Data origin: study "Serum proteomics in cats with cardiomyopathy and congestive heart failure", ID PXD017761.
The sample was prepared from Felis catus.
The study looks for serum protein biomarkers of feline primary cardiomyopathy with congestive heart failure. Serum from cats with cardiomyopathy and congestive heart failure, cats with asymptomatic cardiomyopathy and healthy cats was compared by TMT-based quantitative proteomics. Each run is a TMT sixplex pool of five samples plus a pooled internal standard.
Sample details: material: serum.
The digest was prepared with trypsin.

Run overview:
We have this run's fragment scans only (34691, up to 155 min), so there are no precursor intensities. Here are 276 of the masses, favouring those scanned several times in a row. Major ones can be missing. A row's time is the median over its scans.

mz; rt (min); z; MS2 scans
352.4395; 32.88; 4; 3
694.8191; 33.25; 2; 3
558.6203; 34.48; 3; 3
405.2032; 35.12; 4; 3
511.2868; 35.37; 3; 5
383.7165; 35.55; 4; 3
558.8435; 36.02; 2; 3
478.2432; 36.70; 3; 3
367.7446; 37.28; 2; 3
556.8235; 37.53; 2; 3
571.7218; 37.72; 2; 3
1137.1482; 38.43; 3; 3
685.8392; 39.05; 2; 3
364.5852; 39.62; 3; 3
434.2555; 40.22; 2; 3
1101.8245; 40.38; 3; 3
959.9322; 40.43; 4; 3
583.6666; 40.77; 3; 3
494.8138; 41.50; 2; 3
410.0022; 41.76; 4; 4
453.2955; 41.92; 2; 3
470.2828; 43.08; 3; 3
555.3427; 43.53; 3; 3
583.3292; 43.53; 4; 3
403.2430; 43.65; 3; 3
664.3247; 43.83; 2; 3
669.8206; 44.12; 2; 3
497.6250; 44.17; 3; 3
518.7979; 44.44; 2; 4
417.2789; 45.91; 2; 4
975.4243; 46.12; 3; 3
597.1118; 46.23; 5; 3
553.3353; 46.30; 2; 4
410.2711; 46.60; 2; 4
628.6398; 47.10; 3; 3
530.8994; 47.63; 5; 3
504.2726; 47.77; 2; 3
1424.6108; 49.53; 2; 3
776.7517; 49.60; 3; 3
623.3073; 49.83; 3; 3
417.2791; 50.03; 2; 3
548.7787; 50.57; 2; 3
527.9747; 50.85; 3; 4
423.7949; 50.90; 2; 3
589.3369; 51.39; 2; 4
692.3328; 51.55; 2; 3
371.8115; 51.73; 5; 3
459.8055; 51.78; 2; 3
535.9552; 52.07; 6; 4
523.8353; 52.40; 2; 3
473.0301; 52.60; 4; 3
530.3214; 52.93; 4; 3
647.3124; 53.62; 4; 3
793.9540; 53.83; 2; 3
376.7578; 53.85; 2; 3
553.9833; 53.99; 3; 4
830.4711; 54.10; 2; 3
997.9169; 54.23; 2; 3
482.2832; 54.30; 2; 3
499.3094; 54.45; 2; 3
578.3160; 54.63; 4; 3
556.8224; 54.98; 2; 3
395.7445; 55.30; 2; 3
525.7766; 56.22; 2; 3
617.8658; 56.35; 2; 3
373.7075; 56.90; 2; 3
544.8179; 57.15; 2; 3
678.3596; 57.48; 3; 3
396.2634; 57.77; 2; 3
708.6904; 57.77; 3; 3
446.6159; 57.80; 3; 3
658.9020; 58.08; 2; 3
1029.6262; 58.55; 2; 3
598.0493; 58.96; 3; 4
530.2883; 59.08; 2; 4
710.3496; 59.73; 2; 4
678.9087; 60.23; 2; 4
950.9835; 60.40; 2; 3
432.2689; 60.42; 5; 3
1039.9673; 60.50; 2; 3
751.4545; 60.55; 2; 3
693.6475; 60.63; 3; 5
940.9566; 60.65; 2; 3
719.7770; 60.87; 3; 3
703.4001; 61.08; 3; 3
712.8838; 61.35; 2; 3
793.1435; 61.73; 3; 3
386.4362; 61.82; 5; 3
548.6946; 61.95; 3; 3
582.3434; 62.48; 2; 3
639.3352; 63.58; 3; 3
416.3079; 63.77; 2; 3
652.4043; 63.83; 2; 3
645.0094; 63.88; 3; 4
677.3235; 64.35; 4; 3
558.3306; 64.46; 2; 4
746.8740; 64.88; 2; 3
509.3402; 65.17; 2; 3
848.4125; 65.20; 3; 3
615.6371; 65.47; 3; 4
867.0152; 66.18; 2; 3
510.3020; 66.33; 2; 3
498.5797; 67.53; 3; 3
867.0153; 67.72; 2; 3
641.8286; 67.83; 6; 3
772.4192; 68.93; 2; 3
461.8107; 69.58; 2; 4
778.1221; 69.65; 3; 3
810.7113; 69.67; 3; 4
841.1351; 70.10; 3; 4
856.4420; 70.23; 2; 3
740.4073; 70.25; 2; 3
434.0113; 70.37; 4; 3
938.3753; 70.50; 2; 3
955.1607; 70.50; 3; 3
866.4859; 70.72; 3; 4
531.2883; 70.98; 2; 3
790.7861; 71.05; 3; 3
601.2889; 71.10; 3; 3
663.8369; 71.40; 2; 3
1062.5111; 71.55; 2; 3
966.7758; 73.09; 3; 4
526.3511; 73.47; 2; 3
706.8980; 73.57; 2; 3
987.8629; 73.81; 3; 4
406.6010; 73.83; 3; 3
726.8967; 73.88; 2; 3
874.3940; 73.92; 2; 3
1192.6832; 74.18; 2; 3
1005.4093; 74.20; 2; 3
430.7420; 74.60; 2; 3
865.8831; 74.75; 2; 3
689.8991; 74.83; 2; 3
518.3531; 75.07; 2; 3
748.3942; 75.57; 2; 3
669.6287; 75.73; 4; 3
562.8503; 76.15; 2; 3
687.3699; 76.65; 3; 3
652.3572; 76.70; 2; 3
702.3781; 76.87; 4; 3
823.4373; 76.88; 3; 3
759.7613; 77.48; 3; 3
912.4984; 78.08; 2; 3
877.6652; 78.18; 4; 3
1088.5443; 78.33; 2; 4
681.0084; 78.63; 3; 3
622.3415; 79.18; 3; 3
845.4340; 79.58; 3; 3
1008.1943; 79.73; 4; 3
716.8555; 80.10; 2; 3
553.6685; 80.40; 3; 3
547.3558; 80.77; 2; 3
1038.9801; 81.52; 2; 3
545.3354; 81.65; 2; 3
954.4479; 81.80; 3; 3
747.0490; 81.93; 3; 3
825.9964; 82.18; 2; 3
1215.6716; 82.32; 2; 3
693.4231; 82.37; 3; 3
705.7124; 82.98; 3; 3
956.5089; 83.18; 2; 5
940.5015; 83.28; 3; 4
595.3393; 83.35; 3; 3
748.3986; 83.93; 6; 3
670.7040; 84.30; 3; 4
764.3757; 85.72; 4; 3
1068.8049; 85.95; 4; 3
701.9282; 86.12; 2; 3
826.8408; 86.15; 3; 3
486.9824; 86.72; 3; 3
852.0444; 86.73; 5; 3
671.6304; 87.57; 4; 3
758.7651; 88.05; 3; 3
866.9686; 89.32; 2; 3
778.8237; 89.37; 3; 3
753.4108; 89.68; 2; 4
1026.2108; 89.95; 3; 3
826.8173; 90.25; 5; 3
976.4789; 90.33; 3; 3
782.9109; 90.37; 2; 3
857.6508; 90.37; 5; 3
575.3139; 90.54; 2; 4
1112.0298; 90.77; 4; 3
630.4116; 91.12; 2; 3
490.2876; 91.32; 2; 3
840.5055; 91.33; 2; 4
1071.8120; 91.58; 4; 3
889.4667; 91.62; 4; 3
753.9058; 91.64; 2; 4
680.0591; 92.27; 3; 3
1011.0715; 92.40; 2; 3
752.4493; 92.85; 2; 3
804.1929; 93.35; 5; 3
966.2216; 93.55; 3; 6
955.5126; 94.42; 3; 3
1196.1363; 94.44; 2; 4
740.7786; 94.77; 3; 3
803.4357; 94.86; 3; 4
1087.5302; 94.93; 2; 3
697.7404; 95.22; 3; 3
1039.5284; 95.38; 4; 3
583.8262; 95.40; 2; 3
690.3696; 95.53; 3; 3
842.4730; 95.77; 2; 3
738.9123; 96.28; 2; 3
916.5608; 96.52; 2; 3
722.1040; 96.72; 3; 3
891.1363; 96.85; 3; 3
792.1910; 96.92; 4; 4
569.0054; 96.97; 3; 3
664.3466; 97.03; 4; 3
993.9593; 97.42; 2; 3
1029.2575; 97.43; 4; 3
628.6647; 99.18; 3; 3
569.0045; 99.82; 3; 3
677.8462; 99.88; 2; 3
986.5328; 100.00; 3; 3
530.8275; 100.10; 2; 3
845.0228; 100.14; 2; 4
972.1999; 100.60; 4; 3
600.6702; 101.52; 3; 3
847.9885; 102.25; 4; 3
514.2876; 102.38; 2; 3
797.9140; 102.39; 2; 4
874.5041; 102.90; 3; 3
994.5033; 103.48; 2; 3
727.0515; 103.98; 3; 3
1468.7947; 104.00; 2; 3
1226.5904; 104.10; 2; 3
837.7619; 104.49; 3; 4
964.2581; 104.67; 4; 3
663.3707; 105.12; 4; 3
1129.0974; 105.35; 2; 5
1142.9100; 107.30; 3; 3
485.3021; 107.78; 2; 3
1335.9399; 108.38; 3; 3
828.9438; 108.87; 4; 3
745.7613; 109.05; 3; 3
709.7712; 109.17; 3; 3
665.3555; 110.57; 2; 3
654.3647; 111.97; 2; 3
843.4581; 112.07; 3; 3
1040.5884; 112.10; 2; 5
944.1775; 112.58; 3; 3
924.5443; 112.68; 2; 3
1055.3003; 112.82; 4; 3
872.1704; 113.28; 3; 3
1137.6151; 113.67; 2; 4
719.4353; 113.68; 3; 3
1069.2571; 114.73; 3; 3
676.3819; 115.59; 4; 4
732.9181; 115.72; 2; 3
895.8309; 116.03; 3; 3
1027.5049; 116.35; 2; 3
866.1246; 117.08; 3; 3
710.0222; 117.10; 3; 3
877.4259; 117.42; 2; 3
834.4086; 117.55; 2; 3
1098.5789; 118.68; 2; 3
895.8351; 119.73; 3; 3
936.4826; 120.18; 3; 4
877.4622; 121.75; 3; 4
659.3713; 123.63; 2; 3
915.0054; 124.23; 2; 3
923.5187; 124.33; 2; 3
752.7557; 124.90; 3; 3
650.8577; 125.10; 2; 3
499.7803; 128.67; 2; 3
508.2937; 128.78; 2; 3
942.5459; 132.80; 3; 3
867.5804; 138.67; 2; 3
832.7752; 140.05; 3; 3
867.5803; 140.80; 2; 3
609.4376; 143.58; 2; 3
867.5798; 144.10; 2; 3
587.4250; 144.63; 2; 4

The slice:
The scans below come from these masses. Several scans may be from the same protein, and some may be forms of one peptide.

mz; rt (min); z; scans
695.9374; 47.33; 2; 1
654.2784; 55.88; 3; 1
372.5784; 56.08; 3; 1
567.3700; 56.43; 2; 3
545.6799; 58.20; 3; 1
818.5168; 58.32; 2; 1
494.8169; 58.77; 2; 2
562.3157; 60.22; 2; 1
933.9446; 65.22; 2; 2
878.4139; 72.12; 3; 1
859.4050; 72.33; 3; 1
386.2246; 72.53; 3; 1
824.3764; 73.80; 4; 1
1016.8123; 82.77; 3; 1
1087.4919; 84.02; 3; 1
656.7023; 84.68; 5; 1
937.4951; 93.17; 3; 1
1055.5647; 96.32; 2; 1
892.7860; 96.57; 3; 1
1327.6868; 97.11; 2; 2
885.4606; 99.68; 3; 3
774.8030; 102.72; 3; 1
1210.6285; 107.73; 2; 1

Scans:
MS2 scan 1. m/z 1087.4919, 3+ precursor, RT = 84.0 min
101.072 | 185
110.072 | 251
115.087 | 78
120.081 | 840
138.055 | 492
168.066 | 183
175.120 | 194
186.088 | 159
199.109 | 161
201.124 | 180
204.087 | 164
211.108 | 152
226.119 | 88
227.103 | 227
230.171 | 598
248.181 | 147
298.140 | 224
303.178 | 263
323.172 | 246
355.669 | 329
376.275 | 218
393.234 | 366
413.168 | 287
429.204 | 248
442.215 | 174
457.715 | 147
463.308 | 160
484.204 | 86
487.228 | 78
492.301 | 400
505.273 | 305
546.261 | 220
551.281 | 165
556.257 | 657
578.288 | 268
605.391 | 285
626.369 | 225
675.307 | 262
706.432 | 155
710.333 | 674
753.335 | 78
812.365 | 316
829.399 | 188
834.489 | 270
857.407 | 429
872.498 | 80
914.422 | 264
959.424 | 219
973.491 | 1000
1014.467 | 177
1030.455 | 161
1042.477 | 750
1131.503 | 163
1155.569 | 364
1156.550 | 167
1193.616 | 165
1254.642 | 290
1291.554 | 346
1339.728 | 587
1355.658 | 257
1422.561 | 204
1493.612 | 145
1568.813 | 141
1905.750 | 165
What each peak is:
m/z 175.120: y1 +R
m/z 303.178: y2 +Q
m/z 546.261: y4 +NE
m/z 675.307: y5 +E
m/z 812.365: y6 +H
m/z 959.424: y7 +F
m/z 1030.455: y8 +A
m/z 1131.503: y9 +T
m/z 1291.554: y10 +C(cam)
m/z 1422.561: y11 +M
m/z 1493.612: y12 +A
m/z 1905.750: y16
m/z 442.215: b2 +(tmt)-D(-h2o)D
m/z 556.257: b3 +N
m/z 710.333: b5 +PG
m/z 857.407: b6 +F
m/z 914.422: b7 +G
m/z 1042.477: b8 +Q
m/z 1155.569: b9 +L
m/z 1254.642: b10 +V
m/z 1355.658: b11 +T
m/z 829.399: a6
m/z 186.088: GQ internal
m/z 199.109: TP internal
m/z 201.124: VT internal
m/z 227.103: PE internal
m/z 298.140: PEA internal
m/z 413.168: PEAD internal
m/z 484.204: PEADA internal
m/z 487.228: PGFGQ internal
m/z 101.072: immonium Q
m/z 110.072: immonium H
m/z 120.081: immonium F
m/z 230.171: intact tag
Top hit: (tmt)-D(-h2o)DNPGFGQLVTPEADAMC(cam)TAFHENEQR
Confidence: possible
Other possibilities: (tmt)-DD(-h2o)NPGFGQLVTPEADAMC(cam)TAFHENEQR, possible
Same sequence; the site is what is uncertain.
From: Albumin (ALB, P49064)

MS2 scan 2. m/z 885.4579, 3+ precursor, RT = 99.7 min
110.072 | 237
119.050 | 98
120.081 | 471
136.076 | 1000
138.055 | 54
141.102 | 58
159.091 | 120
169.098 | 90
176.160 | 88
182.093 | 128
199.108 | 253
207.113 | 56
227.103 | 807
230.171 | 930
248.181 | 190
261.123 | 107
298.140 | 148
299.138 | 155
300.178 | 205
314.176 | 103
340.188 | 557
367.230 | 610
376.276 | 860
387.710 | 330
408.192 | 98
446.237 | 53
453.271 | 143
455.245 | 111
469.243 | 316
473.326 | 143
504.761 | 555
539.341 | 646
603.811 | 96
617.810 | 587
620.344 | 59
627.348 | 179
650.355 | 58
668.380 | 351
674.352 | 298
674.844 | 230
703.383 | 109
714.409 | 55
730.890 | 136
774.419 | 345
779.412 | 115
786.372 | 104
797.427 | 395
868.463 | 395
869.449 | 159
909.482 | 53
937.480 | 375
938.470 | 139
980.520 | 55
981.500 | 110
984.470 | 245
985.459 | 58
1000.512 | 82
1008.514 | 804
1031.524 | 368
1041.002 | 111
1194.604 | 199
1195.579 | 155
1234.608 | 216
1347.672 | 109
What each peak is:
m/z 376.276: y1 +K(tmt)
m/z 539.341: y2 +Y
m/z 668.380: y3 +E
m/z 797.427: y4 +E
m/z 868.463: y5 +A
m/z 1031.524: y6 +Y
m/z 1194.604: y7 +Y
m/z 367.230: b1 +(tmt)-H
m/z 627.348: b3 +PY
m/z 314.176: b3++
m/z 774.419: b4 +F
m/z 387.710: b4++
m/z 937.480: b5 +Y
m/z 469.243: b5++
m/z 1008.514: b6 +A
m/z 504.761: b6++
m/z 1234.608: b8 +PE
m/z 617.810: b8++
m/z 674.352: b9++ +L
m/z 730.890: b10++ +L
m/z 779.412: y4-H2O
m/z 909.482: a5
m/z 980.520: a6
m/z 141.102: AP-CO internal
m/z 169.098: AP internal
m/z 199.108: PE-CO internal
m/z 227.103: PE internal
m/z 261.123: PY internal
m/z 298.140: APE internal
m/z 340.188: PEL internal
m/z 408.192: PYF internal
m/z 453.271: PELL internal
m/z 110.072: immonium H
m/z 120.081: immonium F
m/z 136.076: immonium Y
m/z 230.171: intact tag
Top hit: (tmt)-HPYFYAPELLYYAEEYK(tmt)
Confidence: confident
From: Albumin (ALB, P49064)

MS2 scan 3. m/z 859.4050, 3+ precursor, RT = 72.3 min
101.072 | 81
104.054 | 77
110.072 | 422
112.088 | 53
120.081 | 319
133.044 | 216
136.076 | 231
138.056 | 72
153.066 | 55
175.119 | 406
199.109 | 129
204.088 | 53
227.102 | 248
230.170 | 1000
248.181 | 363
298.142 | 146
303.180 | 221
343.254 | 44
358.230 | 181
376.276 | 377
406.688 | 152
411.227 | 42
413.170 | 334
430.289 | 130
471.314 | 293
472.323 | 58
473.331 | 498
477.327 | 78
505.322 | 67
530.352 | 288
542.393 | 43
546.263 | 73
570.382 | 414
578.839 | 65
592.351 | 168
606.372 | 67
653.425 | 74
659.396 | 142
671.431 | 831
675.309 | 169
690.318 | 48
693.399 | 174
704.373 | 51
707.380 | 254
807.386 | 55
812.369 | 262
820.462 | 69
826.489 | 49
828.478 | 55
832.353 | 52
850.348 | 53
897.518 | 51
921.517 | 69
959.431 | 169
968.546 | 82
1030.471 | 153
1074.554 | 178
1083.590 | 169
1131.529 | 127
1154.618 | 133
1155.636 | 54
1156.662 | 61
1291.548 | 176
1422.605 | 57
What each peak is:
m/z 175.119: y1 +R
m/z 303.180: y2 +Q
m/z 546.263: y4 +NE
m/z 675.309: y5 +E
m/z 812.369: y6 +H
m/z 406.688: y6++
m/z 959.431: y7 +F
m/z 1030.471: y8 +A
m/z 1131.529: y9 +T
m/z 1291.548: y10 +C(cam)
m/z 1422.605: y11 +M
m/z 358.230: b1 +(tmt)-Q
m/z 471.314: b2 +L
m/z 570.382: b3 +V
m/z 671.431: b4 +T
m/z 897.518: b6 +PE
m/z 968.546: b7 +A
m/z 1083.590: b8 +D
m/z 1154.618: b9 +A
m/z 653.425: b4-H2O
m/z 542.393: a3
m/z 199.109: TP internal
m/z 227.102: PE internal
m/z 298.142: PEA internal
m/z 413.170: PEAD internal
m/z 101.072: immonium Q
m/z 104.054: immonium M
m/z 110.072: immonium H
m/z 112.088: immonium R-NH3
m/z 120.081: immonium F
m/z 133.044: immonium C(cam)
m/z 230.170: intact tag
Top hit: (tmt)-QLVTPEADAMC(cam)TAFHENEQR
Confidence: confident
From: Albumin (ALB, P49064)

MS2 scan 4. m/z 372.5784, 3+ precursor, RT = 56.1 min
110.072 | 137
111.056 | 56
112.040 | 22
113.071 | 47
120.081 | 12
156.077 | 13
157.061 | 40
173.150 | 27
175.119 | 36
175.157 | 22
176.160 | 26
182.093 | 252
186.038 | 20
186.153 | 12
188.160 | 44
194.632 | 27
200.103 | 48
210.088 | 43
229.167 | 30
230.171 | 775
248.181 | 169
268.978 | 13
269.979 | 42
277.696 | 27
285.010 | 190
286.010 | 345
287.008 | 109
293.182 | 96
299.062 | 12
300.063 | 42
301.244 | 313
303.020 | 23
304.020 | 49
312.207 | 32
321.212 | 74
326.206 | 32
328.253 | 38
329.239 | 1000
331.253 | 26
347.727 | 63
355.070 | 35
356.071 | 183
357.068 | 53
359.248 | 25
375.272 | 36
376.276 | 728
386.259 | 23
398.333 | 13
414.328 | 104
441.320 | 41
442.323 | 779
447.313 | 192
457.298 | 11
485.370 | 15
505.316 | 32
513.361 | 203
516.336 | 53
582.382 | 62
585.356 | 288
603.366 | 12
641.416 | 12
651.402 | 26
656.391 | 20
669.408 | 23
What each peak is:
m/z 376.276: y1 +K(tmt)
m/z 447.313: y2 +A
m/z 516.336: y3 +S(-h2o)
m/z 603.366: y4 +S
m/z 329.239: b1 +(tmt)-V
m/z 442.323: b2 +L
m/z 513.361: b3 +A
m/z 669.408: b5 +SS(-h2o)
m/z 359.248: y1-NH3
m/z 585.356: y4-H2O
m/z 293.182: y4-H2O++
m/z 656.391: y5-H2O
m/z 582.382: b4-H2O
m/z 651.402: b5-H2O
m/z 301.244: a1
m/z 414.328: a2
m/z 485.370: a3
m/z 641.416: a5
m/z 157.061: SS(-h2o) internal
m/z 230.171: intact tag
Top hit: (tmt)-VLASS(-h2o)AK(tmt)
Confidence: likely
Other possibilities: (tmt)-VLAS(-h2o)SAK(tmt), unlikely
Same sequence; the site is what is uncertain.
From: Albumin (ALB, P49064)

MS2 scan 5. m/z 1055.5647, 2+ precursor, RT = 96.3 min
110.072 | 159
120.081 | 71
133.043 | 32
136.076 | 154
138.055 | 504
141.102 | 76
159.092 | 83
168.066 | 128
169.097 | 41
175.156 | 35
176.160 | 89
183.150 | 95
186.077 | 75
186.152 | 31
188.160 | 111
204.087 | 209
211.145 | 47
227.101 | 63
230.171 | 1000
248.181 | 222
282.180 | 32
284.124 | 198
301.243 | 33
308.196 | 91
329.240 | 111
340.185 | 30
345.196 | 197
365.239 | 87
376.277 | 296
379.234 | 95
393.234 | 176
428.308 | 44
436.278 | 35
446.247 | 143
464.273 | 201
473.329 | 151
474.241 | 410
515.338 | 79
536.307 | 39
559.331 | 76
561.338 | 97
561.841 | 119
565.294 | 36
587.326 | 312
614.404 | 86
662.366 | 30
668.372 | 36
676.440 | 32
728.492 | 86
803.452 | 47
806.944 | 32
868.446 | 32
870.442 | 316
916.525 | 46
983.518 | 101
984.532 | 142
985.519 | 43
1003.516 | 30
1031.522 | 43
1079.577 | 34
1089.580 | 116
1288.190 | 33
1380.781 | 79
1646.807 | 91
Against scan 2, this peptide measures about 544.24 Da lighter. Recurring here: that scan's y1, y3, y5 and y6. Shifted by that mass: that scan's b5 to 393.234 (b1 here), b6 to 464.273 (b2 here).
What each peak is:
m/z 376.277: y1 +K(tmt)
m/z 668.372: y3 +EY
m/z 868.446: y5 +AE
m/z 1031.522: y6 +Y
m/z 393.234: b1 +(tmt)-Y
m/z 464.273: b2 +A
m/z 803.452: b5 +PEL
m/z 916.525: b6 +L
m/z 1079.577: b7 +Y
m/z 365.239: a1
m/z 436.278: a2
m/z 136.076: immonium Y
m/z 230.171: intact tag
Top hit: (tmt)-YAPELLYYAEEYK(tmt)
Confidence: probable
From: Albumin (ALB, P49064)

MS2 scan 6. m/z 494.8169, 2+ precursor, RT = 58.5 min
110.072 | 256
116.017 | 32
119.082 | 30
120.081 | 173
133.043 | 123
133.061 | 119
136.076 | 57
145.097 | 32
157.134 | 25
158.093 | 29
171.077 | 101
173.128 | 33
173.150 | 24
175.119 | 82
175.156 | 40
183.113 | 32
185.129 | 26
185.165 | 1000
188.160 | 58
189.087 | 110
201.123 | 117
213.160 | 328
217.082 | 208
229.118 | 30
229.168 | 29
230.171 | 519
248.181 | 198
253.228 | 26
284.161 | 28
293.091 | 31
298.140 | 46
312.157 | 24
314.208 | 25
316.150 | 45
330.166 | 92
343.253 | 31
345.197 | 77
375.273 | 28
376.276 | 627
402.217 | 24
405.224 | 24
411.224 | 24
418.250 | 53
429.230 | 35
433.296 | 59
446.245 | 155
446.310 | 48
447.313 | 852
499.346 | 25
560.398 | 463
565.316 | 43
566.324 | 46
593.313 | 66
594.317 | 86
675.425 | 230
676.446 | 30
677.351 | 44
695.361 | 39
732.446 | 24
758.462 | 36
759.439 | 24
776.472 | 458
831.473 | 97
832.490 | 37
What each peak is:
m/z 376.276: y1 +K(tmt)
m/z 447.313: y2 +A
m/z 560.398: y3 +L
m/z 675.425: y4 +D
m/z 776.472: y5 +T
m/z 213.160: b2 +LV
m/z 314.208: b3 +T
m/z 758.462: y5-H2O
m/z 759.439: y5-NH3
m/z 411.224: b4-H2O
m/z 185.165: a2
m/z 157.134: LA-CO internal
m/z 173.128: VT-CO internal
m/z 183.113: VT-H2O internal
m/z 185.129: LA internal
m/z 189.087: TD-CO internal
m/z 201.123: VT internal
m/z 217.082: TD internal
m/z 229.118: DL internal
m/z 298.140: VTD-H2O internal
m/z 312.157: TDL-H2O internal
m/z 316.150: VTD internal
m/z 330.166: TDL internal
m/z 230.171: intact tag
Top hit: LVTDLAK(tmt)
Confidence: confident
From: Albumin (ALB, P49064)

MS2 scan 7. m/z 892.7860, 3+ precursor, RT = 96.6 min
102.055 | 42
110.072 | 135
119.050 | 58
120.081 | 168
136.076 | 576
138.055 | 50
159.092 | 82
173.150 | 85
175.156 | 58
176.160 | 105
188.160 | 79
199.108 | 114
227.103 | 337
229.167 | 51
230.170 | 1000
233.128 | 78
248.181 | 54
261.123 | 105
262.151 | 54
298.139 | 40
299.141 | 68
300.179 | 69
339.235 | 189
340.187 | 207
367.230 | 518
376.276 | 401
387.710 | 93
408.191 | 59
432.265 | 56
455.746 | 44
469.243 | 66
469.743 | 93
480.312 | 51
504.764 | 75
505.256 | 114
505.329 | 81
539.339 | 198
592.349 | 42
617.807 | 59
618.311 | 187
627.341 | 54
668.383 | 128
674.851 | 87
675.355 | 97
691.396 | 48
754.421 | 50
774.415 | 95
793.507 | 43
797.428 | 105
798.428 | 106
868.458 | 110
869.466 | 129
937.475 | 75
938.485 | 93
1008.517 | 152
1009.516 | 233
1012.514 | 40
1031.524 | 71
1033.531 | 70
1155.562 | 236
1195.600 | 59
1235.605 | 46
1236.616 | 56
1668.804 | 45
Compared with scan 2, the neutral mass is about 21.98 Da heavier. The peaks in common include that scan's b6, b6++, y1, y2, y3, y4, y5 and y6.
What each peak is:
m/z 376.276: y1 +K(tmt)
m/z 539.339: y2 +Y
m/z 668.383: y3 +E
m/z 797.428: y4 +E
m/z 868.458: y5 +A
m/z 1031.524: y6 +Y
m/z 1155.562: y16++
m/z 367.230: b1 +(tmt)-H
m/z 627.341: b3 +PY
m/z 774.415: b4 +F
m/z 387.710: b4++
m/z 937.475: b5 +Y
m/z 469.243: b5++
m/z 1008.517: b6 +A
m/z 504.764: b6++
m/z 339.235: a1
m/z 233.128: PY-CO internal
m/z 261.123: PY internal
m/z 408.191: PYF internal
m/z 102.055: immonium E
m/z 110.072: immonium H
m/z 120.081: immonium F
m/z 136.076: immonium Y
m/z 230.170: intact tag
m/z 798.428: y4 iso1
Top hit: (tmt)-HPYFYAPELLYYAEEYK(tmt) with a sodium ion in place of a proton (+21.982 Da); the site is not settled
Confidence: probable
From: Albumin (ALB, P49064)

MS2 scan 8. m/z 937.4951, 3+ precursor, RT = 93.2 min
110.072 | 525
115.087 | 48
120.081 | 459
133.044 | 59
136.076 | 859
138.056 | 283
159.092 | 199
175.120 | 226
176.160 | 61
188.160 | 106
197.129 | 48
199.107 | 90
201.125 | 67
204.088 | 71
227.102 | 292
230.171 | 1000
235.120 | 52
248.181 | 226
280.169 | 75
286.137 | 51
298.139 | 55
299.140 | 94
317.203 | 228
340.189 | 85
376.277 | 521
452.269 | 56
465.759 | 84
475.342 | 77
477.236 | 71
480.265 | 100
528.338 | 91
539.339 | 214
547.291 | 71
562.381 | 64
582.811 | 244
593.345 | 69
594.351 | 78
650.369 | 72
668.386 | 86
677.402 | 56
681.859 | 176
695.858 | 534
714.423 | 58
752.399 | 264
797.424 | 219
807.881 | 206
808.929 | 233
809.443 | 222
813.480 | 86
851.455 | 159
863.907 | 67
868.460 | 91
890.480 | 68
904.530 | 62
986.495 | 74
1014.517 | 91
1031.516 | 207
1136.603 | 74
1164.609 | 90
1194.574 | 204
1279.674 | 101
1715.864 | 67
Relative to scan 2, the neutral mass is about 156.11 Da heavier. Shared peaks include that scan's y1, y2, y3, y4, y5 and y6. Moved by the same mass, divided by the ion's charge: that scan's b4++ to 465.759 (b5++ here), b5++ to 547.291 (b6++ here), b6 to 1164.609 (b7 here), b6++ to 582.811 (b7++ here), b8++ to 695.858 (b9++ here).
What each peak is:
m/z 376.277: y1 +K(tmt)
m/z 539.339: y2 +Y
m/z 668.386: y3 +E
m/z 797.424: y4 +E
m/z 868.460: y5 +A
m/z 1031.516: y6 +Y
m/z 1194.574: y7 +Y
m/z 1014.517: y14++
m/z 465.759: b5++
m/z 547.291: b6++ +Y
m/z 1164.609: b7 +A
m/z 582.811: b7++
m/z 695.858: b9++ +PE
m/z 752.399: b10++ +L
m/z 808.929: b11++ +L
m/z 890.480: b12++ +Y
m/z 650.369: y3-H2O
m/z 199.107: PE-CO internal
m/z 227.102: PE internal
m/z 235.120: HP internal
m/z 298.139: APE internal
m/z 110.072: immonium H
m/z 120.081: immonium F
m/z 136.076: immonium Y
m/z 230.171: intact tag
Top hit: (tmt)-RHPYFYAPELLYYAEEYK(tmt)
Confidence: confident
From: Albumin (ALB, P49064)

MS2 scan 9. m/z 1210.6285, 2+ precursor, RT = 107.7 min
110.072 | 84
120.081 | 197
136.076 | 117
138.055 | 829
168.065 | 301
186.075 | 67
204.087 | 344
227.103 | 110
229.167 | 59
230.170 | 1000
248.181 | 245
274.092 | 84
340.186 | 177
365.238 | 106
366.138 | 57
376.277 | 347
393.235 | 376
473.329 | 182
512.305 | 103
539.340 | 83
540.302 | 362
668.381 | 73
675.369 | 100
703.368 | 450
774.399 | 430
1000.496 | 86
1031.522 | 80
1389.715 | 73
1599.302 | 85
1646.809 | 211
Compared with scan 2, the neutral mass is about 234.11 Da lighter. Shared peaks include scan 2's y1, y2, y3 and y6. Shifted by that mass: that scan's b3 to 393.235 (b1 here), b4 to 540.302 (b2 here), b5 to 703.368 (b3 here), b6 to 774.399 (b4 here), b8 to 1000.496 (b6 here).
What each peak is:
m/z 376.277: y1 +K(tmt)
m/z 539.340: y2 +Y
m/z 668.381: y3 +E
m/z 1031.522: y6 +YAE
m/z 393.235: b1 +(tmt)-Y
m/z 540.302: b2 +F
m/z 703.368: b3 +Y
m/z 774.399: b4 +A
m/z 1000.496: b6 +PE
m/z 1389.715: b9 +LLY
m/z 365.238: a1
m/z 512.305: a2
m/z 675.369: a3
m/z 227.103: PE internal
m/z 340.186: PEL internal
m/z 120.081: immonium F
m/z 136.076: immonium Y
m/z 230.170: intact tag
Top hit: (tmt)-YFYAPELLYYAEEYK(tmt)
Confidence: confident
From: Albumin (ALB, P49064)

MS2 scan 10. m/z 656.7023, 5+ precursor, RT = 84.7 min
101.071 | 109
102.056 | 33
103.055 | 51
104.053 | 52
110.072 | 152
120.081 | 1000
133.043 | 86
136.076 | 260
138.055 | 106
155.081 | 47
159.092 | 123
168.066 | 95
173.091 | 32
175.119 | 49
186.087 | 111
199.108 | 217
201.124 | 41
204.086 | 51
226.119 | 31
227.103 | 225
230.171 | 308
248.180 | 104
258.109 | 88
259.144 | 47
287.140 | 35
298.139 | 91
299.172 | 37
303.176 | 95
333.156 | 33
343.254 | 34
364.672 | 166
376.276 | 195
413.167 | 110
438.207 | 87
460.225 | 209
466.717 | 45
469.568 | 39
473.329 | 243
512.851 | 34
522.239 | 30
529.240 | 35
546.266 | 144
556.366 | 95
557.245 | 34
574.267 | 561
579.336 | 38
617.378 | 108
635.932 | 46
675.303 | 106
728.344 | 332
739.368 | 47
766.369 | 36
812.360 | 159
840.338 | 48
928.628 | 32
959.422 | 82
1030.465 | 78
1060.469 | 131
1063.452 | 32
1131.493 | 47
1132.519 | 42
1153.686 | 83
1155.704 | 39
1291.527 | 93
What each peak is:
m/z 175.119: y1 +R
m/z 303.176: y2 +Q
m/z 546.266: y4 +NE
m/z 675.303: y5 +E
m/z 812.360: y6 +H
m/z 959.422: y7 +F
m/z 1030.465: y8 +A
m/z 1291.527: y10 +C(cam)T
m/z 840.338: y14++
m/z 635.932: y16+++ +PE
m/z 460.225: b2 +(tmt)-DD
m/z 574.267: b3 +N
m/z 728.344: b5 +PG
m/z 1060.469: b8 +FGQ
m/z 529.240: y4-NH3
m/z 557.245: b3-NH3
m/z 155.081: PG internal
m/z 173.091: TA internal
m/z 186.087: GQ internal
m/z 199.108: TP internal
m/z 201.124: VT internal
m/z 227.103: PE internal
m/z 258.109: EQ internal
m/z 298.139: PEA internal
m/z 299.172: GQL internal
m/z 333.156: FGQ internal
m/z 413.167: PEAD internal
m/z 101.071: immonium Q
m/z 102.056: immonium E
m/z 104.053: immonium M
m/z 110.072: immonium H
m/z 120.081: immonium F
m/z 133.043: immonium C(cam)
m/z 230.171: intact tag
Top hit: (tmt)-DDNPGFGQLVTPEADAMC(cam)TAFHENEQR as its M+1 isotope
Confidence: confident
From: Albumin (ALB, P49064)

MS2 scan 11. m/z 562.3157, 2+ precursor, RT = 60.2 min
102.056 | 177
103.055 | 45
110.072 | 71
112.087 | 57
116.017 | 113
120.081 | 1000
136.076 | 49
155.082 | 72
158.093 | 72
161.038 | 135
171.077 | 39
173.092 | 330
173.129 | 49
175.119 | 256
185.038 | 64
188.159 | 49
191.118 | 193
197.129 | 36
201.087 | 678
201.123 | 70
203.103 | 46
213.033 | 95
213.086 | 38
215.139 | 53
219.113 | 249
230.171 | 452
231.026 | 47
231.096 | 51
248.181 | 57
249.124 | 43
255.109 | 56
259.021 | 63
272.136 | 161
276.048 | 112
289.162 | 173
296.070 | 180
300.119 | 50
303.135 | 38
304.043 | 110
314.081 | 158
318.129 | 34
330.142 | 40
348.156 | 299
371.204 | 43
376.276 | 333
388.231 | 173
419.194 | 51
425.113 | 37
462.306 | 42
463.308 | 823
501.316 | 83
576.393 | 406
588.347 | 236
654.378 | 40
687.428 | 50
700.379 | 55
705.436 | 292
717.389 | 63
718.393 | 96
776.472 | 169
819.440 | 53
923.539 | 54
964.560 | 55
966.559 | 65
What each peak is:
m/z 376.276: y1 +K(tmt)
m/z 463.308: y2 +S
m/z 576.393: y3 +I
m/z 705.436: y4 +E
m/z 776.472: y5 +A
m/z 923.539: y6 +F
m/z 201.087: b2 +AE
m/z 348.156: b3 +F
m/z 419.194: b4 +A
m/z 687.428: y4-H2O
m/z 330.142: b3-H2O
m/z 173.092: a2
m/z 173.129: IS-CO internal
m/z 191.118: FA-CO internal
m/z 201.123: IS internal
m/z 219.113: FA internal
m/z 102.056: immonium E
m/z 120.081: immonium F
m/z 230.171: intact tag
Top hit: AEFAEISK(tmt)
Confidence: confident
From: Albumin (ALB, P49064)

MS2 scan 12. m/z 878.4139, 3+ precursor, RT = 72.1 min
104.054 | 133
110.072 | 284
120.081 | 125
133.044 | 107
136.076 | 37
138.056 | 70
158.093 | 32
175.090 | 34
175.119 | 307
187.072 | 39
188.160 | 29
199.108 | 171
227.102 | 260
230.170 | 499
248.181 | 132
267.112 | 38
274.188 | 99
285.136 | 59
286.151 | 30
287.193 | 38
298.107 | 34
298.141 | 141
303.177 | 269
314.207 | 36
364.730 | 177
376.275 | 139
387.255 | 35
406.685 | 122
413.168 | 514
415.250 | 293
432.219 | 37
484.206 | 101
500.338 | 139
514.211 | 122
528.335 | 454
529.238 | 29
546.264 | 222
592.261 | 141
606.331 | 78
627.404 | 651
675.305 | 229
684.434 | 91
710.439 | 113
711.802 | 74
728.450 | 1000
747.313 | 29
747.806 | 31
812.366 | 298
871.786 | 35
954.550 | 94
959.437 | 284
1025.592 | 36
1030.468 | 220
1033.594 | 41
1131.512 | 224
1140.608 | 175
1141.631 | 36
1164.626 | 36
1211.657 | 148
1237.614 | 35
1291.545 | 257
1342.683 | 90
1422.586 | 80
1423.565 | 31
Compared with scan 3, the neutral mass is about 57.03 Da heavier. Shared peaks include that scan's y5, y6, y6++, y7, y8, y9, y10 and y11. Shifted by that mass: that scan's b1 to 415.250 (b2 here), b2 to 528.335 (b3 here), b3 to 627.404 (b4 here), b4 to 728.450 (b5 here), b6 to 954.550 (b7 here).
What each peak is:
m/z 175.119: y1 +R
m/z 303.177: y2 +Q
m/z 432.219: y3 +E
m/z 546.264: y4 +N
m/z 675.305: y5 +E
m/z 812.366: y6 +H
m/z 406.685: y6++
m/z 959.437: y7 +F
m/z 1030.468: y8 +A
m/z 1131.512: y9 +T
m/z 1291.545: y10 +C(cam)
m/z 1422.586: y11 +M
m/z 711.802: y11++
m/z 747.313: y12++ +A
m/z 287.193: b1 +(tmt)-G
m/z 415.250: b2 +Q
m/z 528.335: b3 +L
m/z 627.404: b4 +V
m/z 728.450: b5 +T
m/z 954.550: b7 +PE
m/z 1025.592: b8 +A
m/z 1140.608: b9 +D
m/z 1211.657: b10 +A
m/z 1342.683: b11 +M
m/z 158.093: y1-NH3
m/z 286.151: y2-NH3
m/z 529.238: y4-NH3
m/z 710.439: b5-H2O
m/z 387.255: a2
m/z 500.338: a3
m/z 187.072: AD internal
m/z 199.108: TP internal
m/z 227.102: PE internal
m/z 285.136: FH internal
m/z 298.141: PEA internal
m/z 314.207: LVT internal
m/z 413.168: PEAD internal
m/z 484.206: PEADA internal
m/z 104.054: immonium M
m/z 110.072: immonium H
m/z 120.081: immonium F
m/z 133.044: immonium C(cam)
m/z 230.170: intact tag
Top hit: (tmt)-GQLVTPEADAMC(cam)TAFHENEQR
Confidence: confident
From: Albumin (ALB, P49064)

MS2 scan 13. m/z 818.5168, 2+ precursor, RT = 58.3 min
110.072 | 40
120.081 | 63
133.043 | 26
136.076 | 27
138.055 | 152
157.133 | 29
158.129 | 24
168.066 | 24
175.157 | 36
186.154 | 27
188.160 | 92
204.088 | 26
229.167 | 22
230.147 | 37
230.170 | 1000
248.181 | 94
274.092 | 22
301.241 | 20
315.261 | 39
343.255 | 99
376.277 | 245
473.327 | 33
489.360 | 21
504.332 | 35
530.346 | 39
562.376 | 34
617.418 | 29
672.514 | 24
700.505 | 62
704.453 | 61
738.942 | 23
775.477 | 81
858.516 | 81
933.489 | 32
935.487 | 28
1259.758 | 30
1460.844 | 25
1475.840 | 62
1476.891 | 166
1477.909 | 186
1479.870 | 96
What each peak is:
m/z 376.277: y1 +K(tmt)
m/z 504.332: y2 +Q
m/z 617.418: y3 +L
m/z 704.453: y4 +S
m/z 775.477: y5 +A
m/z 343.255: b1 +(tmt)-L
m/z 700.505: b2 +K(tmt)
m/z 1259.758: b7
m/z 315.261: a1
m/z 672.514: a2
m/z 133.043: immonium C(cam)
m/z 230.170: intact tag
Top hit: (tmt)-LK(tmt)C(cam)ASLQK(tmt) as its M+1 isotope
Confidence: confident
From: Albumin (ALB, P49064)

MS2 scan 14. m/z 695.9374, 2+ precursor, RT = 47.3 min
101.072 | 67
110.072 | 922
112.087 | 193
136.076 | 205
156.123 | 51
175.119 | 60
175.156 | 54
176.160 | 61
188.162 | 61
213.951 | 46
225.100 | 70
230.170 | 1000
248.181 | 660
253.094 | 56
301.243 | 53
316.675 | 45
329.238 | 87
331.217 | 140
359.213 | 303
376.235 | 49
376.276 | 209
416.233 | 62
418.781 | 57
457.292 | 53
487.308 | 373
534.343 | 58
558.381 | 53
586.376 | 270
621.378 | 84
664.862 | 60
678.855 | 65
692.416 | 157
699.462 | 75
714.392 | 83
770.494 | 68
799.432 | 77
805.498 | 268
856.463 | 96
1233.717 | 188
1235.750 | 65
What each peak is:
m/z 376.276: y1 +K(tmt)
m/z 534.343: y3 +SA
m/z 621.378: y4 +S
m/z 692.416: y5 +A
m/z 805.498: y6 +L
m/z 487.308: b2 +EK(tmt)
m/z 586.376: b3 +V
m/z 699.462: b4 +L
m/z 770.494: b5 +A
m/z 558.381: a3
m/z 230.170: intact tag
Top hit: EK(tmt)VLASSAK(tmt)
Confidence: confident
From: Albumin (ALB, P49064)

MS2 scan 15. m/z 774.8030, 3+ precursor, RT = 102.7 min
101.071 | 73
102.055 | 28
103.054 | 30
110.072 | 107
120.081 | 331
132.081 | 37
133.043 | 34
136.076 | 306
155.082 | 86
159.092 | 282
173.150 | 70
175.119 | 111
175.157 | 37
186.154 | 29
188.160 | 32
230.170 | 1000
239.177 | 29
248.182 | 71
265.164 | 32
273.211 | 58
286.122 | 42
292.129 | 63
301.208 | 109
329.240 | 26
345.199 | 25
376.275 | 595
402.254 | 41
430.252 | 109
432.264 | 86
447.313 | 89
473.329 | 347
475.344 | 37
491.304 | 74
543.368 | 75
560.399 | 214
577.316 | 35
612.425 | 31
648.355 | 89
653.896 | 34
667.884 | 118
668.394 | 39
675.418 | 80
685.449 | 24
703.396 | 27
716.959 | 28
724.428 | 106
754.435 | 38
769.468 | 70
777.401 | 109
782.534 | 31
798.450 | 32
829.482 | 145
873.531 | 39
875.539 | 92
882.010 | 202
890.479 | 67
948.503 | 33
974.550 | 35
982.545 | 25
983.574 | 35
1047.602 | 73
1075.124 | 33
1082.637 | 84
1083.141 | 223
Compared with scan 6, this peptide measures about 1333.77 Da heavier. The peaks in common include scan 6's y1, y2, y3 and y4.
What each peak is:
m/z 376.275: y1 +K(tmt)
m/z 447.313: y2 +A
m/z 560.399: y3 +L
m/z 675.418: y4 +D
m/z 875.539: y6 +VT
m/z 716.959: y9++ +SK(tmt)L
m/z 873.531: y12++ +AEI
m/z 301.208: b1 +(tmt)-A
m/z 430.252: b2 +E
m/z 577.316: b3 +F
m/z 648.355: b4 +A
m/z 777.401: b5 +E
m/z 890.479: b6 +I
m/z 667.884: b8++ +SK(tmt)
m/z 724.428: b9++ +L
m/z 882.010: b12++ +VTD
m/z 543.368: y3-NH3
m/z 273.211: a1
m/z 402.254: a2
m/z 102.055: immonium E
m/z 120.081: immonium F
m/z 230.170: intact tag
Top hit: (tmt)-AEFAEISK(tmt)LVTDLAK(tmt)
Confidence: confident
From: Albumin (ALB, P49064)

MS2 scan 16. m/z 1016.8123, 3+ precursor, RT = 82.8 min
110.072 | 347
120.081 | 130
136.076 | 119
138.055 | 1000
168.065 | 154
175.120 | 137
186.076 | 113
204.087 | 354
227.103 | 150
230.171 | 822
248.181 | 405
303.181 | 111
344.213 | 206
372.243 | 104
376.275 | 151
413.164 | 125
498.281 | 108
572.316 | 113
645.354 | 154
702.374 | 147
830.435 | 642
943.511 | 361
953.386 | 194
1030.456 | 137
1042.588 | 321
Compared with scan 12, the neutral mass is about 415.20 Da heavier. Recurring here: that scan's y1, y2 and y8. Shifted by that mass: that scan's b1 to 702.374 (b5 here), b2 to 830.435 (b6 here), b3 to 943.511 (b7 here), b4 to 1042.588 (b8 here).
What each peak is:
m/z 175.120: y1 +R
m/z 303.181: y2 +Q
m/z 1030.456: y8
m/z 953.386: y16++
m/z 344.213: b1 +(tmt)-N
m/z 498.281: b3 +PG
m/z 645.354: b4 +F
m/z 702.374: b5 +G
m/z 830.435: b6 +Q
m/z 943.511: b7 +L
m/z 1042.588: b8 +V
m/z 227.103: PE internal
m/z 413.164: PEAD internal
m/z 110.072: immonium H
m/z 120.081: immonium F
m/z 230.171: intact tag
Top hit: (tmt)-NPGFGQLVTPEADAMC(cam)TAFHENEQR
Confidence: probable
From: Albumin (ALB, P49064)

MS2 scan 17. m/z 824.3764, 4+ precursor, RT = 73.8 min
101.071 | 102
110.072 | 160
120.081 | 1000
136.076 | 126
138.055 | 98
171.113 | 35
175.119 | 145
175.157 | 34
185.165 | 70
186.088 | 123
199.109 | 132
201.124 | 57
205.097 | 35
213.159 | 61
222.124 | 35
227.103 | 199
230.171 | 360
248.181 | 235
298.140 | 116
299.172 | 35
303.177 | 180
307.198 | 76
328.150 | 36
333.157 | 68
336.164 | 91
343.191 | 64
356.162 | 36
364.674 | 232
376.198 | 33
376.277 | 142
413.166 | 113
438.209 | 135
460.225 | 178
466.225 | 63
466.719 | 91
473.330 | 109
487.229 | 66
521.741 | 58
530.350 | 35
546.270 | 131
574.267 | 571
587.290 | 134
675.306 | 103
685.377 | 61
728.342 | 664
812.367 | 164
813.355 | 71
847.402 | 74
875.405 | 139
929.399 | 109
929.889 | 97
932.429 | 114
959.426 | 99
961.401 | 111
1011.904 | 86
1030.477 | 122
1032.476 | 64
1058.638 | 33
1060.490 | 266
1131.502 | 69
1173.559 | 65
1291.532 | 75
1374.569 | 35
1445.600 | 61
Compared with scan 16, the neutral mass is about 246.06 Da heavier. Recurring here: scan 16's y1, y2 and y8.
What each peak is:
m/z 175.119: y1 +R
m/z 303.177: y2 +Q
m/z 546.270: y4 +NE
m/z 675.306: y5 +E
m/z 812.367: y6 +H
m/z 959.426: y7 +F
m/z 1030.477: y8 +A
m/z 1131.502: y9 +T
m/z 1291.532: y10 +C(cam)
m/z 961.401: y16++
m/z 1011.904: y17++ +T
m/z 460.225: b2 +(tmt)-DD
m/z 574.267: b3 +N
m/z 728.342: b5 +PG
m/z 875.405: b6 +F
m/z 932.429: b7 +G
m/z 1060.490: b8 +Q
m/z 1173.559: b9 +L
m/z 929.399: y16-CH4SO++
m/z 171.113: TP-CO internal
m/z 185.165: LV-CO internal
m/z 186.088: GQ internal
m/z 199.109: TP internal
m/z 201.124: VT internal
m/z 205.097: GF internal
m/z 213.159: LV internal
m/z 227.103: PE internal
m/z 298.140: PEA internal
m/z 299.172: GQL internal
m/z 328.150: TPE internal
m/z 333.157: FGQ internal
m/z 413.166: PEAD internal
m/z 487.229: PGFGQ internal
m/z 101.071: immonium Q
m/z 110.072: immonium H
m/z 120.081: immonium F
m/z 230.171: intact tag
Top hit: (tmt)-DDNPGFGQLVTPEADAM(ox)C(cam)TAFHENEQR
Confidence: confident
From: Albumin (ALB, P49064)

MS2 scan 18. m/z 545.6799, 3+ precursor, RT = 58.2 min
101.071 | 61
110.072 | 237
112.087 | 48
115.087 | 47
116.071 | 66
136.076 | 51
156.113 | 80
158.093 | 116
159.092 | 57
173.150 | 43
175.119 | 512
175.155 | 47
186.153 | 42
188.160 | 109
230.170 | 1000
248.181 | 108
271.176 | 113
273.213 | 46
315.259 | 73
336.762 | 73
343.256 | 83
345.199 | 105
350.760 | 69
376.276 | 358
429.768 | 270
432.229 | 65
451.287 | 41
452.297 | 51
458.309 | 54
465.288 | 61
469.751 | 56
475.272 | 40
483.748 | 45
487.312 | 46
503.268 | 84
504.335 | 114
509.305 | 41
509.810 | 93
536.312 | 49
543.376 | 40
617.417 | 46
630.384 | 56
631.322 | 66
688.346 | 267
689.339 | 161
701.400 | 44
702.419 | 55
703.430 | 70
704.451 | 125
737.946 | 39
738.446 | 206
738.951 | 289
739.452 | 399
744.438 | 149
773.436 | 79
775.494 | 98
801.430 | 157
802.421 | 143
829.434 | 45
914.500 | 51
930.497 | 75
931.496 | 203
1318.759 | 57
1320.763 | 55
What each peak is:
m/z 376.276: y1 +K(tmt)
m/z 504.335: y2 +Q
m/z 617.417: y3 +L
m/z 704.451: y4 +S
m/z 775.494: y5 +A
m/z 343.256: b1 +(tmt)-L
m/z 350.760: b2++ +K(tmt)
m/z 509.810: b5++ +C(cam)AS
m/z 630.384: b7++ +LQ
m/z 487.312: y2-NH3
m/z 315.259: a1
m/z 101.071: immonium Q
m/z 230.170: intact tag
Top hit: (tmt)-LK(tmt)C(cam)ASLQK(tmt)
Confidence: confident
From: Albumin (ALB, P49064)
Probable second peptide in the scan: (tmt)-DSAQGLLR (2+, m/z 544.82): y1 175.119, b2 432.229, y4 458.309, b3 503.268, b4 631.322, b5 688.346, y7 744.438, b6 801.430

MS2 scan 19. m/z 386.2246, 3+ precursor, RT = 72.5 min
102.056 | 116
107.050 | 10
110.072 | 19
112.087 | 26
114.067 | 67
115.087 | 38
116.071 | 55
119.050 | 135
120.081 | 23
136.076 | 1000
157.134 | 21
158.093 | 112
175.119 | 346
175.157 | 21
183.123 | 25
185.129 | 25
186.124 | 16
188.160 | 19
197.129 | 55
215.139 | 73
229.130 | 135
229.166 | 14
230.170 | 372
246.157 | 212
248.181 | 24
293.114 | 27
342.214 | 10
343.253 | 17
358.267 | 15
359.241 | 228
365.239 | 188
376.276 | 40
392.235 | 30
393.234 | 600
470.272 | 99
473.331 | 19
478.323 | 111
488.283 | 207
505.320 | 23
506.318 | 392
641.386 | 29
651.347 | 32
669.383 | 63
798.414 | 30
What each peak is:
m/z 175.119: y1 +R
m/z 246.157: y2 +A
m/z 359.241: y3 +I
m/z 488.283: y4 +E
m/z 651.347: y5 +Y
m/z 393.234: b1 +(tmt)-Y
m/z 506.318: b2 +L
m/z 669.383: b3 +Y
m/z 158.093: y1-NH3
m/z 229.130: y2-NH3
m/z 342.214: y3-NH3
m/z 470.272: y4-H2O
m/z 365.239: a1
m/z 478.323: a2
m/z 641.386: a3
m/z 157.134: IA-CO internal
m/z 185.129: IA internal
m/z 293.114: YE internal
m/z 102.056: immonium E
m/z 112.087: immonium R-NH3
m/z 136.076: immonium Y
m/z 230.170: intact tag
Top hit: (tmt)-YLYEIAR
Confidence: probable
From: Albumin (ALB, P49064)

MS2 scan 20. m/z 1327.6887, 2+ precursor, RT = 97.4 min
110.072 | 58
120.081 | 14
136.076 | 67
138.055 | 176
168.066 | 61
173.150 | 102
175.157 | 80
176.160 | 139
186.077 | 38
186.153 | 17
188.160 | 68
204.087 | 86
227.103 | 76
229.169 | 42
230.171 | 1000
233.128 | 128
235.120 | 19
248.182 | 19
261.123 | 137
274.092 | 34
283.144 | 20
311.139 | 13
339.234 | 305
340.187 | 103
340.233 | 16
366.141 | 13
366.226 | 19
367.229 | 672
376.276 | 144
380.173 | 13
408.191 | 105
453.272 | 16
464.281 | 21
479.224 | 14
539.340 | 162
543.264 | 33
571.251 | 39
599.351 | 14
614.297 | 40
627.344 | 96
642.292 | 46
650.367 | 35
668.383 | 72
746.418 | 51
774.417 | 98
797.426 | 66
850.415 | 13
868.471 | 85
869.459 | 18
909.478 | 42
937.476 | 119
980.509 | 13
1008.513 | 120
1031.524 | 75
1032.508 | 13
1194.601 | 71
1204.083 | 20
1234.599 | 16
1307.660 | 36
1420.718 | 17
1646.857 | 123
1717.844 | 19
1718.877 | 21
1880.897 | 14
The same neutral mass as scan 2, at another charge, but 2 min earlier. The peaks in common include scan 2's b8, y1, y2, y3, y4, y5, y6 and y7.
What each peak is:
m/z 376.276: y1 +K(tmt)
m/z 539.340: y2 +Y
m/z 668.383: y3 +E
m/z 797.426: y4 +E
m/z 868.471: y5 +A
m/z 1031.524: y6 +Y
m/z 1194.601: y7 +Y
m/z 1307.660: y8 +L
m/z 1646.857: y11 +PEL
m/z 367.229: b1 +(tmt)-H
m/z 464.281: b2 +P
m/z 627.344: b3 +Y
m/z 774.417: b4 +F
m/z 937.476: b5 +Y
m/z 1008.513: b6 +A
m/z 1234.599: b8 +PE
m/z 650.367: y3-H2O
m/z 339.234: a1
m/z 599.351: a3
m/z 746.418: a4
m/z 909.478: a5
m/z 227.103: PE internal
m/z 233.128: PY-CO internal
m/z 261.123: PY internal
m/z 283.144: YF-CO internal
m/z 311.139: YF internal
m/z 340.187: PEL internal
m/z 408.191: PYF internal
m/z 453.272: PELL internal
m/z 571.251: PYFY internal
m/z 642.292: PYFYA internal
m/z 110.072: immonium H
m/z 120.081: immonium F
m/z 136.076: immonium Y
m/z 230.171: intact tag
Top hit: (tmt)-HPYFYAPELLYYAEEYK(tmt)
Confidence: confident
From: Albumin (ALB, P49064)

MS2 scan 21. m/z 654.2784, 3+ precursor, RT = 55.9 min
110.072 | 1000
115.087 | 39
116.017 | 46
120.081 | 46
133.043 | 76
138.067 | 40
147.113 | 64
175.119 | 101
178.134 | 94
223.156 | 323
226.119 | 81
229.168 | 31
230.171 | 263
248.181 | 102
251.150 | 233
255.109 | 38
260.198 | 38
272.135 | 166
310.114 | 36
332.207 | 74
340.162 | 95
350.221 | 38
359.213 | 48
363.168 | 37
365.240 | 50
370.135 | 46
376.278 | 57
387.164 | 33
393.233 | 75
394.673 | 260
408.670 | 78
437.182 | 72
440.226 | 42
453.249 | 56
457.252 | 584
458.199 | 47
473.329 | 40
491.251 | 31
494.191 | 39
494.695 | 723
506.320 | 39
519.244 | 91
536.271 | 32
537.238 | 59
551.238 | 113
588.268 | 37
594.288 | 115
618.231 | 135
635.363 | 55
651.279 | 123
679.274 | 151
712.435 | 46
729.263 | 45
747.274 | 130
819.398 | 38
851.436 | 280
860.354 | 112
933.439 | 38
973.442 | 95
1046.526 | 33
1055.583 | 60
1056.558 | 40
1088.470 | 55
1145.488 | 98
What each peak is:
m/z 175.119: y1 +R
m/z 272.135: y2 +D(-h2o)
m/z 387.164: y3 +D
m/z 458.199: y4 +A
m/z 618.231: y5 +C(cam)
m/z 747.274: y6 +E
m/z 860.354: y7 +L
m/z 973.442: y8 +L
m/z 1088.470: y9 +D
m/z 1145.488: y10 +G
m/z 359.213: b1 +(tmt)-E
m/z 519.244: b2 +C(cam)
m/z 679.274: b3 +C(cam)
m/z 408.670: b4++ +H
m/z 437.182: b5++ +G
m/z 494.695: b6++ +D
m/z 551.238: b7++ +L
m/z 255.109: y2-NH3
m/z 370.135: y3-NH3
m/z 729.263: y6-H2O
m/z 491.251: a2
m/z 651.279: a3
m/z 310.114: HGD internal
m/z 110.072: immonium H
m/z 133.043: immonium C(cam)
m/z 230.171: intact tag
Top hit: (tmt)-EC(cam)C(cam)HGDLLEC(cam)ADD(-h2o)R
Confidence: probable
From: Albumin (ALB, P49064)

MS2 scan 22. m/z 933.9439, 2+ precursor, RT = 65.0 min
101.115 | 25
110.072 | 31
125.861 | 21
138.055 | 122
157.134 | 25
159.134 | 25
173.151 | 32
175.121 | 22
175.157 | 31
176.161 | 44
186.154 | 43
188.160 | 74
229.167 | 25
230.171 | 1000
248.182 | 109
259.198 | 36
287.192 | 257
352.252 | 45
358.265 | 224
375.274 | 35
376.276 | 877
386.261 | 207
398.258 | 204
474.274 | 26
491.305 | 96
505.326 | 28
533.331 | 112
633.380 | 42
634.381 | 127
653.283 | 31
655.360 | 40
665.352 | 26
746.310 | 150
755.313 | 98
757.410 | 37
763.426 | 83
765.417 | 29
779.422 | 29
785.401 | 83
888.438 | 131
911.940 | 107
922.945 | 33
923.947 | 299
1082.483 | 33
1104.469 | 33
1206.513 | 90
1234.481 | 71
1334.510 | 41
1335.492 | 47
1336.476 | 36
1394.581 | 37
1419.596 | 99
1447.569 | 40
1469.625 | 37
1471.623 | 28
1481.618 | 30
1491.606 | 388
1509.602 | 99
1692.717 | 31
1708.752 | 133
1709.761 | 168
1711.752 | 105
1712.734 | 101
What each peak is:
m/z 376.276: y1 +K(tmt)
m/z 491.305: y2 +D
m/z 633.380: y4 +AA
m/z 1082.483: y7 +C(cam)C(cam)E
m/z 1481.618: y10 +FTE(na)
m/z 287.192: b1 +(tmt)-G
m/z 386.261: b2 +V
m/z 533.331: b3 +F
m/z 634.381: b4 +T
m/z 785.401: b5 +E(na)
m/z 1491.606: b11
m/z 474.274: y2-NH3
m/z 259.198: a1
m/z 358.265: a2
m/z 757.410: a5
m/z 230.171: intact tag
Top hit: (tmt)-GVFTEC(cam)C(cam)EAADK(tmt) + a sodium ion in place of a proton (+21.982 Da) (site open)
Confidence: probable
From: Albumin (ALB, P49064)

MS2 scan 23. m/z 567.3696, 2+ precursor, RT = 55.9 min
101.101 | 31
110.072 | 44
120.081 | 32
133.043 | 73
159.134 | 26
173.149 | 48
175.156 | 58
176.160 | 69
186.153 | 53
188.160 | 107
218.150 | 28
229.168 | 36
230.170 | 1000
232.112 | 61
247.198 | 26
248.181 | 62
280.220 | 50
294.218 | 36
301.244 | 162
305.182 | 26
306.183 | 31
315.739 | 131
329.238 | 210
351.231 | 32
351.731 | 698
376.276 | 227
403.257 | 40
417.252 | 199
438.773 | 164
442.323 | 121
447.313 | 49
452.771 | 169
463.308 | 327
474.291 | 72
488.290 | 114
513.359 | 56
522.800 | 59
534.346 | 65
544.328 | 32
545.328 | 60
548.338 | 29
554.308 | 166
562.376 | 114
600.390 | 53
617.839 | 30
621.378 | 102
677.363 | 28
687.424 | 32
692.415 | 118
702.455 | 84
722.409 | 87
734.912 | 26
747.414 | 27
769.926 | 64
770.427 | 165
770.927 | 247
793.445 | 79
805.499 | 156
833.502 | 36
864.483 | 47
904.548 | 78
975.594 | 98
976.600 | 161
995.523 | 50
Against scan 14, the neutral mass is about 257.14 Da lighter. The peaks in common include scan 14's y1, y3, y4, y5 and y6. Moved by the same mass: scan 14's b3 to 329.238 (b1 here), b4 to 442.323 (b2 here), b5 to 513.359 (b3 here).
What each peak is:
m/z 376.276: y1 +K(tmt)
m/z 447.313: y2 +A
m/z 534.346: y3 +S
m/z 621.378: y4 +S
m/z 692.415: y5 +A
m/z 805.499: y6 +L
m/z 403.257: y6++
m/z 329.238: b1 +(tmt)-V
m/z 442.323: b2 +L
m/z 513.359: b3 +A
m/z 600.390: b4 +S
m/z 687.424: b5 +S
m/z 301.244: a1
m/z 230.170: intact tag
Top hit: (tmt)-VLASSAK(tmt)
Confidence: confident
From: Albumin (ALB, P49064)
Probable second peptide in the scan: (tmt)-K(tmt)DMAAC(cam)VSK(tmt) (3+, m/z 566.33): y2 463.308, y3 562.376, b2 702.455, y4 722.409, y5 793.445, b3 833.502, y6 864.483, y7 995.523

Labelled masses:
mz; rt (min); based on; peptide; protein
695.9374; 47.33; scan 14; EK(tmt)VLASSAK(tmt); ALB
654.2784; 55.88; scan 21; (tmt)-EC(cam)C(cam)HGDLLEC(cam)ADD(-h2o)R; ALB
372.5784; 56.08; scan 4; (tmt)-VLASS(-h2o)AK(tmt) (site uncertain); ALB
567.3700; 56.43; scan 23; (tmt)-VLASSAK(tmt); ALB
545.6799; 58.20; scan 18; (tmt)-LK(tmt)C(cam)ASLQK(tmt); ALB
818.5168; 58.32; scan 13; (tmt)-LK(tmt)C(cam)ASLQK(tmt) as its M+1 isotope; ALB
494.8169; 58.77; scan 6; LVTDLAK(tmt); ALB
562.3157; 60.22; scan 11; AEFAEISK(tmt); ALB
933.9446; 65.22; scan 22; (tmt)-GVFTEC(cam)C(cam)EAADK(tmt) plus a sodium ion in place of a proton (+21.982 Da), site not determined; ALB
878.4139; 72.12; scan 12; (tmt)-GQLVTPEADAMC(cam)TAFHENEQR; ALB
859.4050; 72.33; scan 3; (tmt)-QLVTPEADAMC(cam)TAFHENEQR; ALB
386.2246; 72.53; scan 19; (tmt)-YLYEIAR; ALB
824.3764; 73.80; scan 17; (tmt)-DDNPGFGQLVTPEADAM(ox)C(cam)TAFHENEQR; ALB
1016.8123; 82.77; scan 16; (tmt)-NPGFGQLVTPEADAMC(cam)TAFHENEQR; ALB
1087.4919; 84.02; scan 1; (tmt)-D(-h2o)DNPGFGQLVTPEADAMC(cam)TAFHENEQR (site uncertain); ALB
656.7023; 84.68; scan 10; (tmt)-DDNPGFGQLVTPEADAMC(cam)TAFHENEQR as its M+1 isotope; ALB
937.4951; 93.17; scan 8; (tmt)-RHPYFYAPELLYYAEEYK(tmt); ALB
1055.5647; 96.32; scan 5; (tmt)-YAPELLYYAEEYK(tmt); ALB
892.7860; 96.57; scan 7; (tmt)-HPYFYAPELLYYAEEYK(tmt) plus a sodium ion in place of a proton (+21.982 Da), site not determined; ALB
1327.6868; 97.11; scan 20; (tmt)-HPYFYAPELLYYAEEYK(tmt); ALB
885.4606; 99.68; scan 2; (tmt)-HPYFYAPELLYYAEEYK(tmt); ALB
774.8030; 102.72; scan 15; (tmt)-AEFAEISK(tmt)LVTDLAK(tmt); ALB
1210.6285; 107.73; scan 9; (tmt)-YFYAPELLYYAEEYK(tmt); ALB

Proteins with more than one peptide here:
- Scans 1, 2, 3, 4, 5, 6, 7, 8, 9, 10, 11, 12, 13, 14, 15, 16, 17, 18, 19, 20, 21, 22 and 23: 17 peptides of Albumin (ALB, P49064). These scans cover residues 131-157, 162-198, 211-219, 222-229, 250-264 and 268-281 of its 608 residues.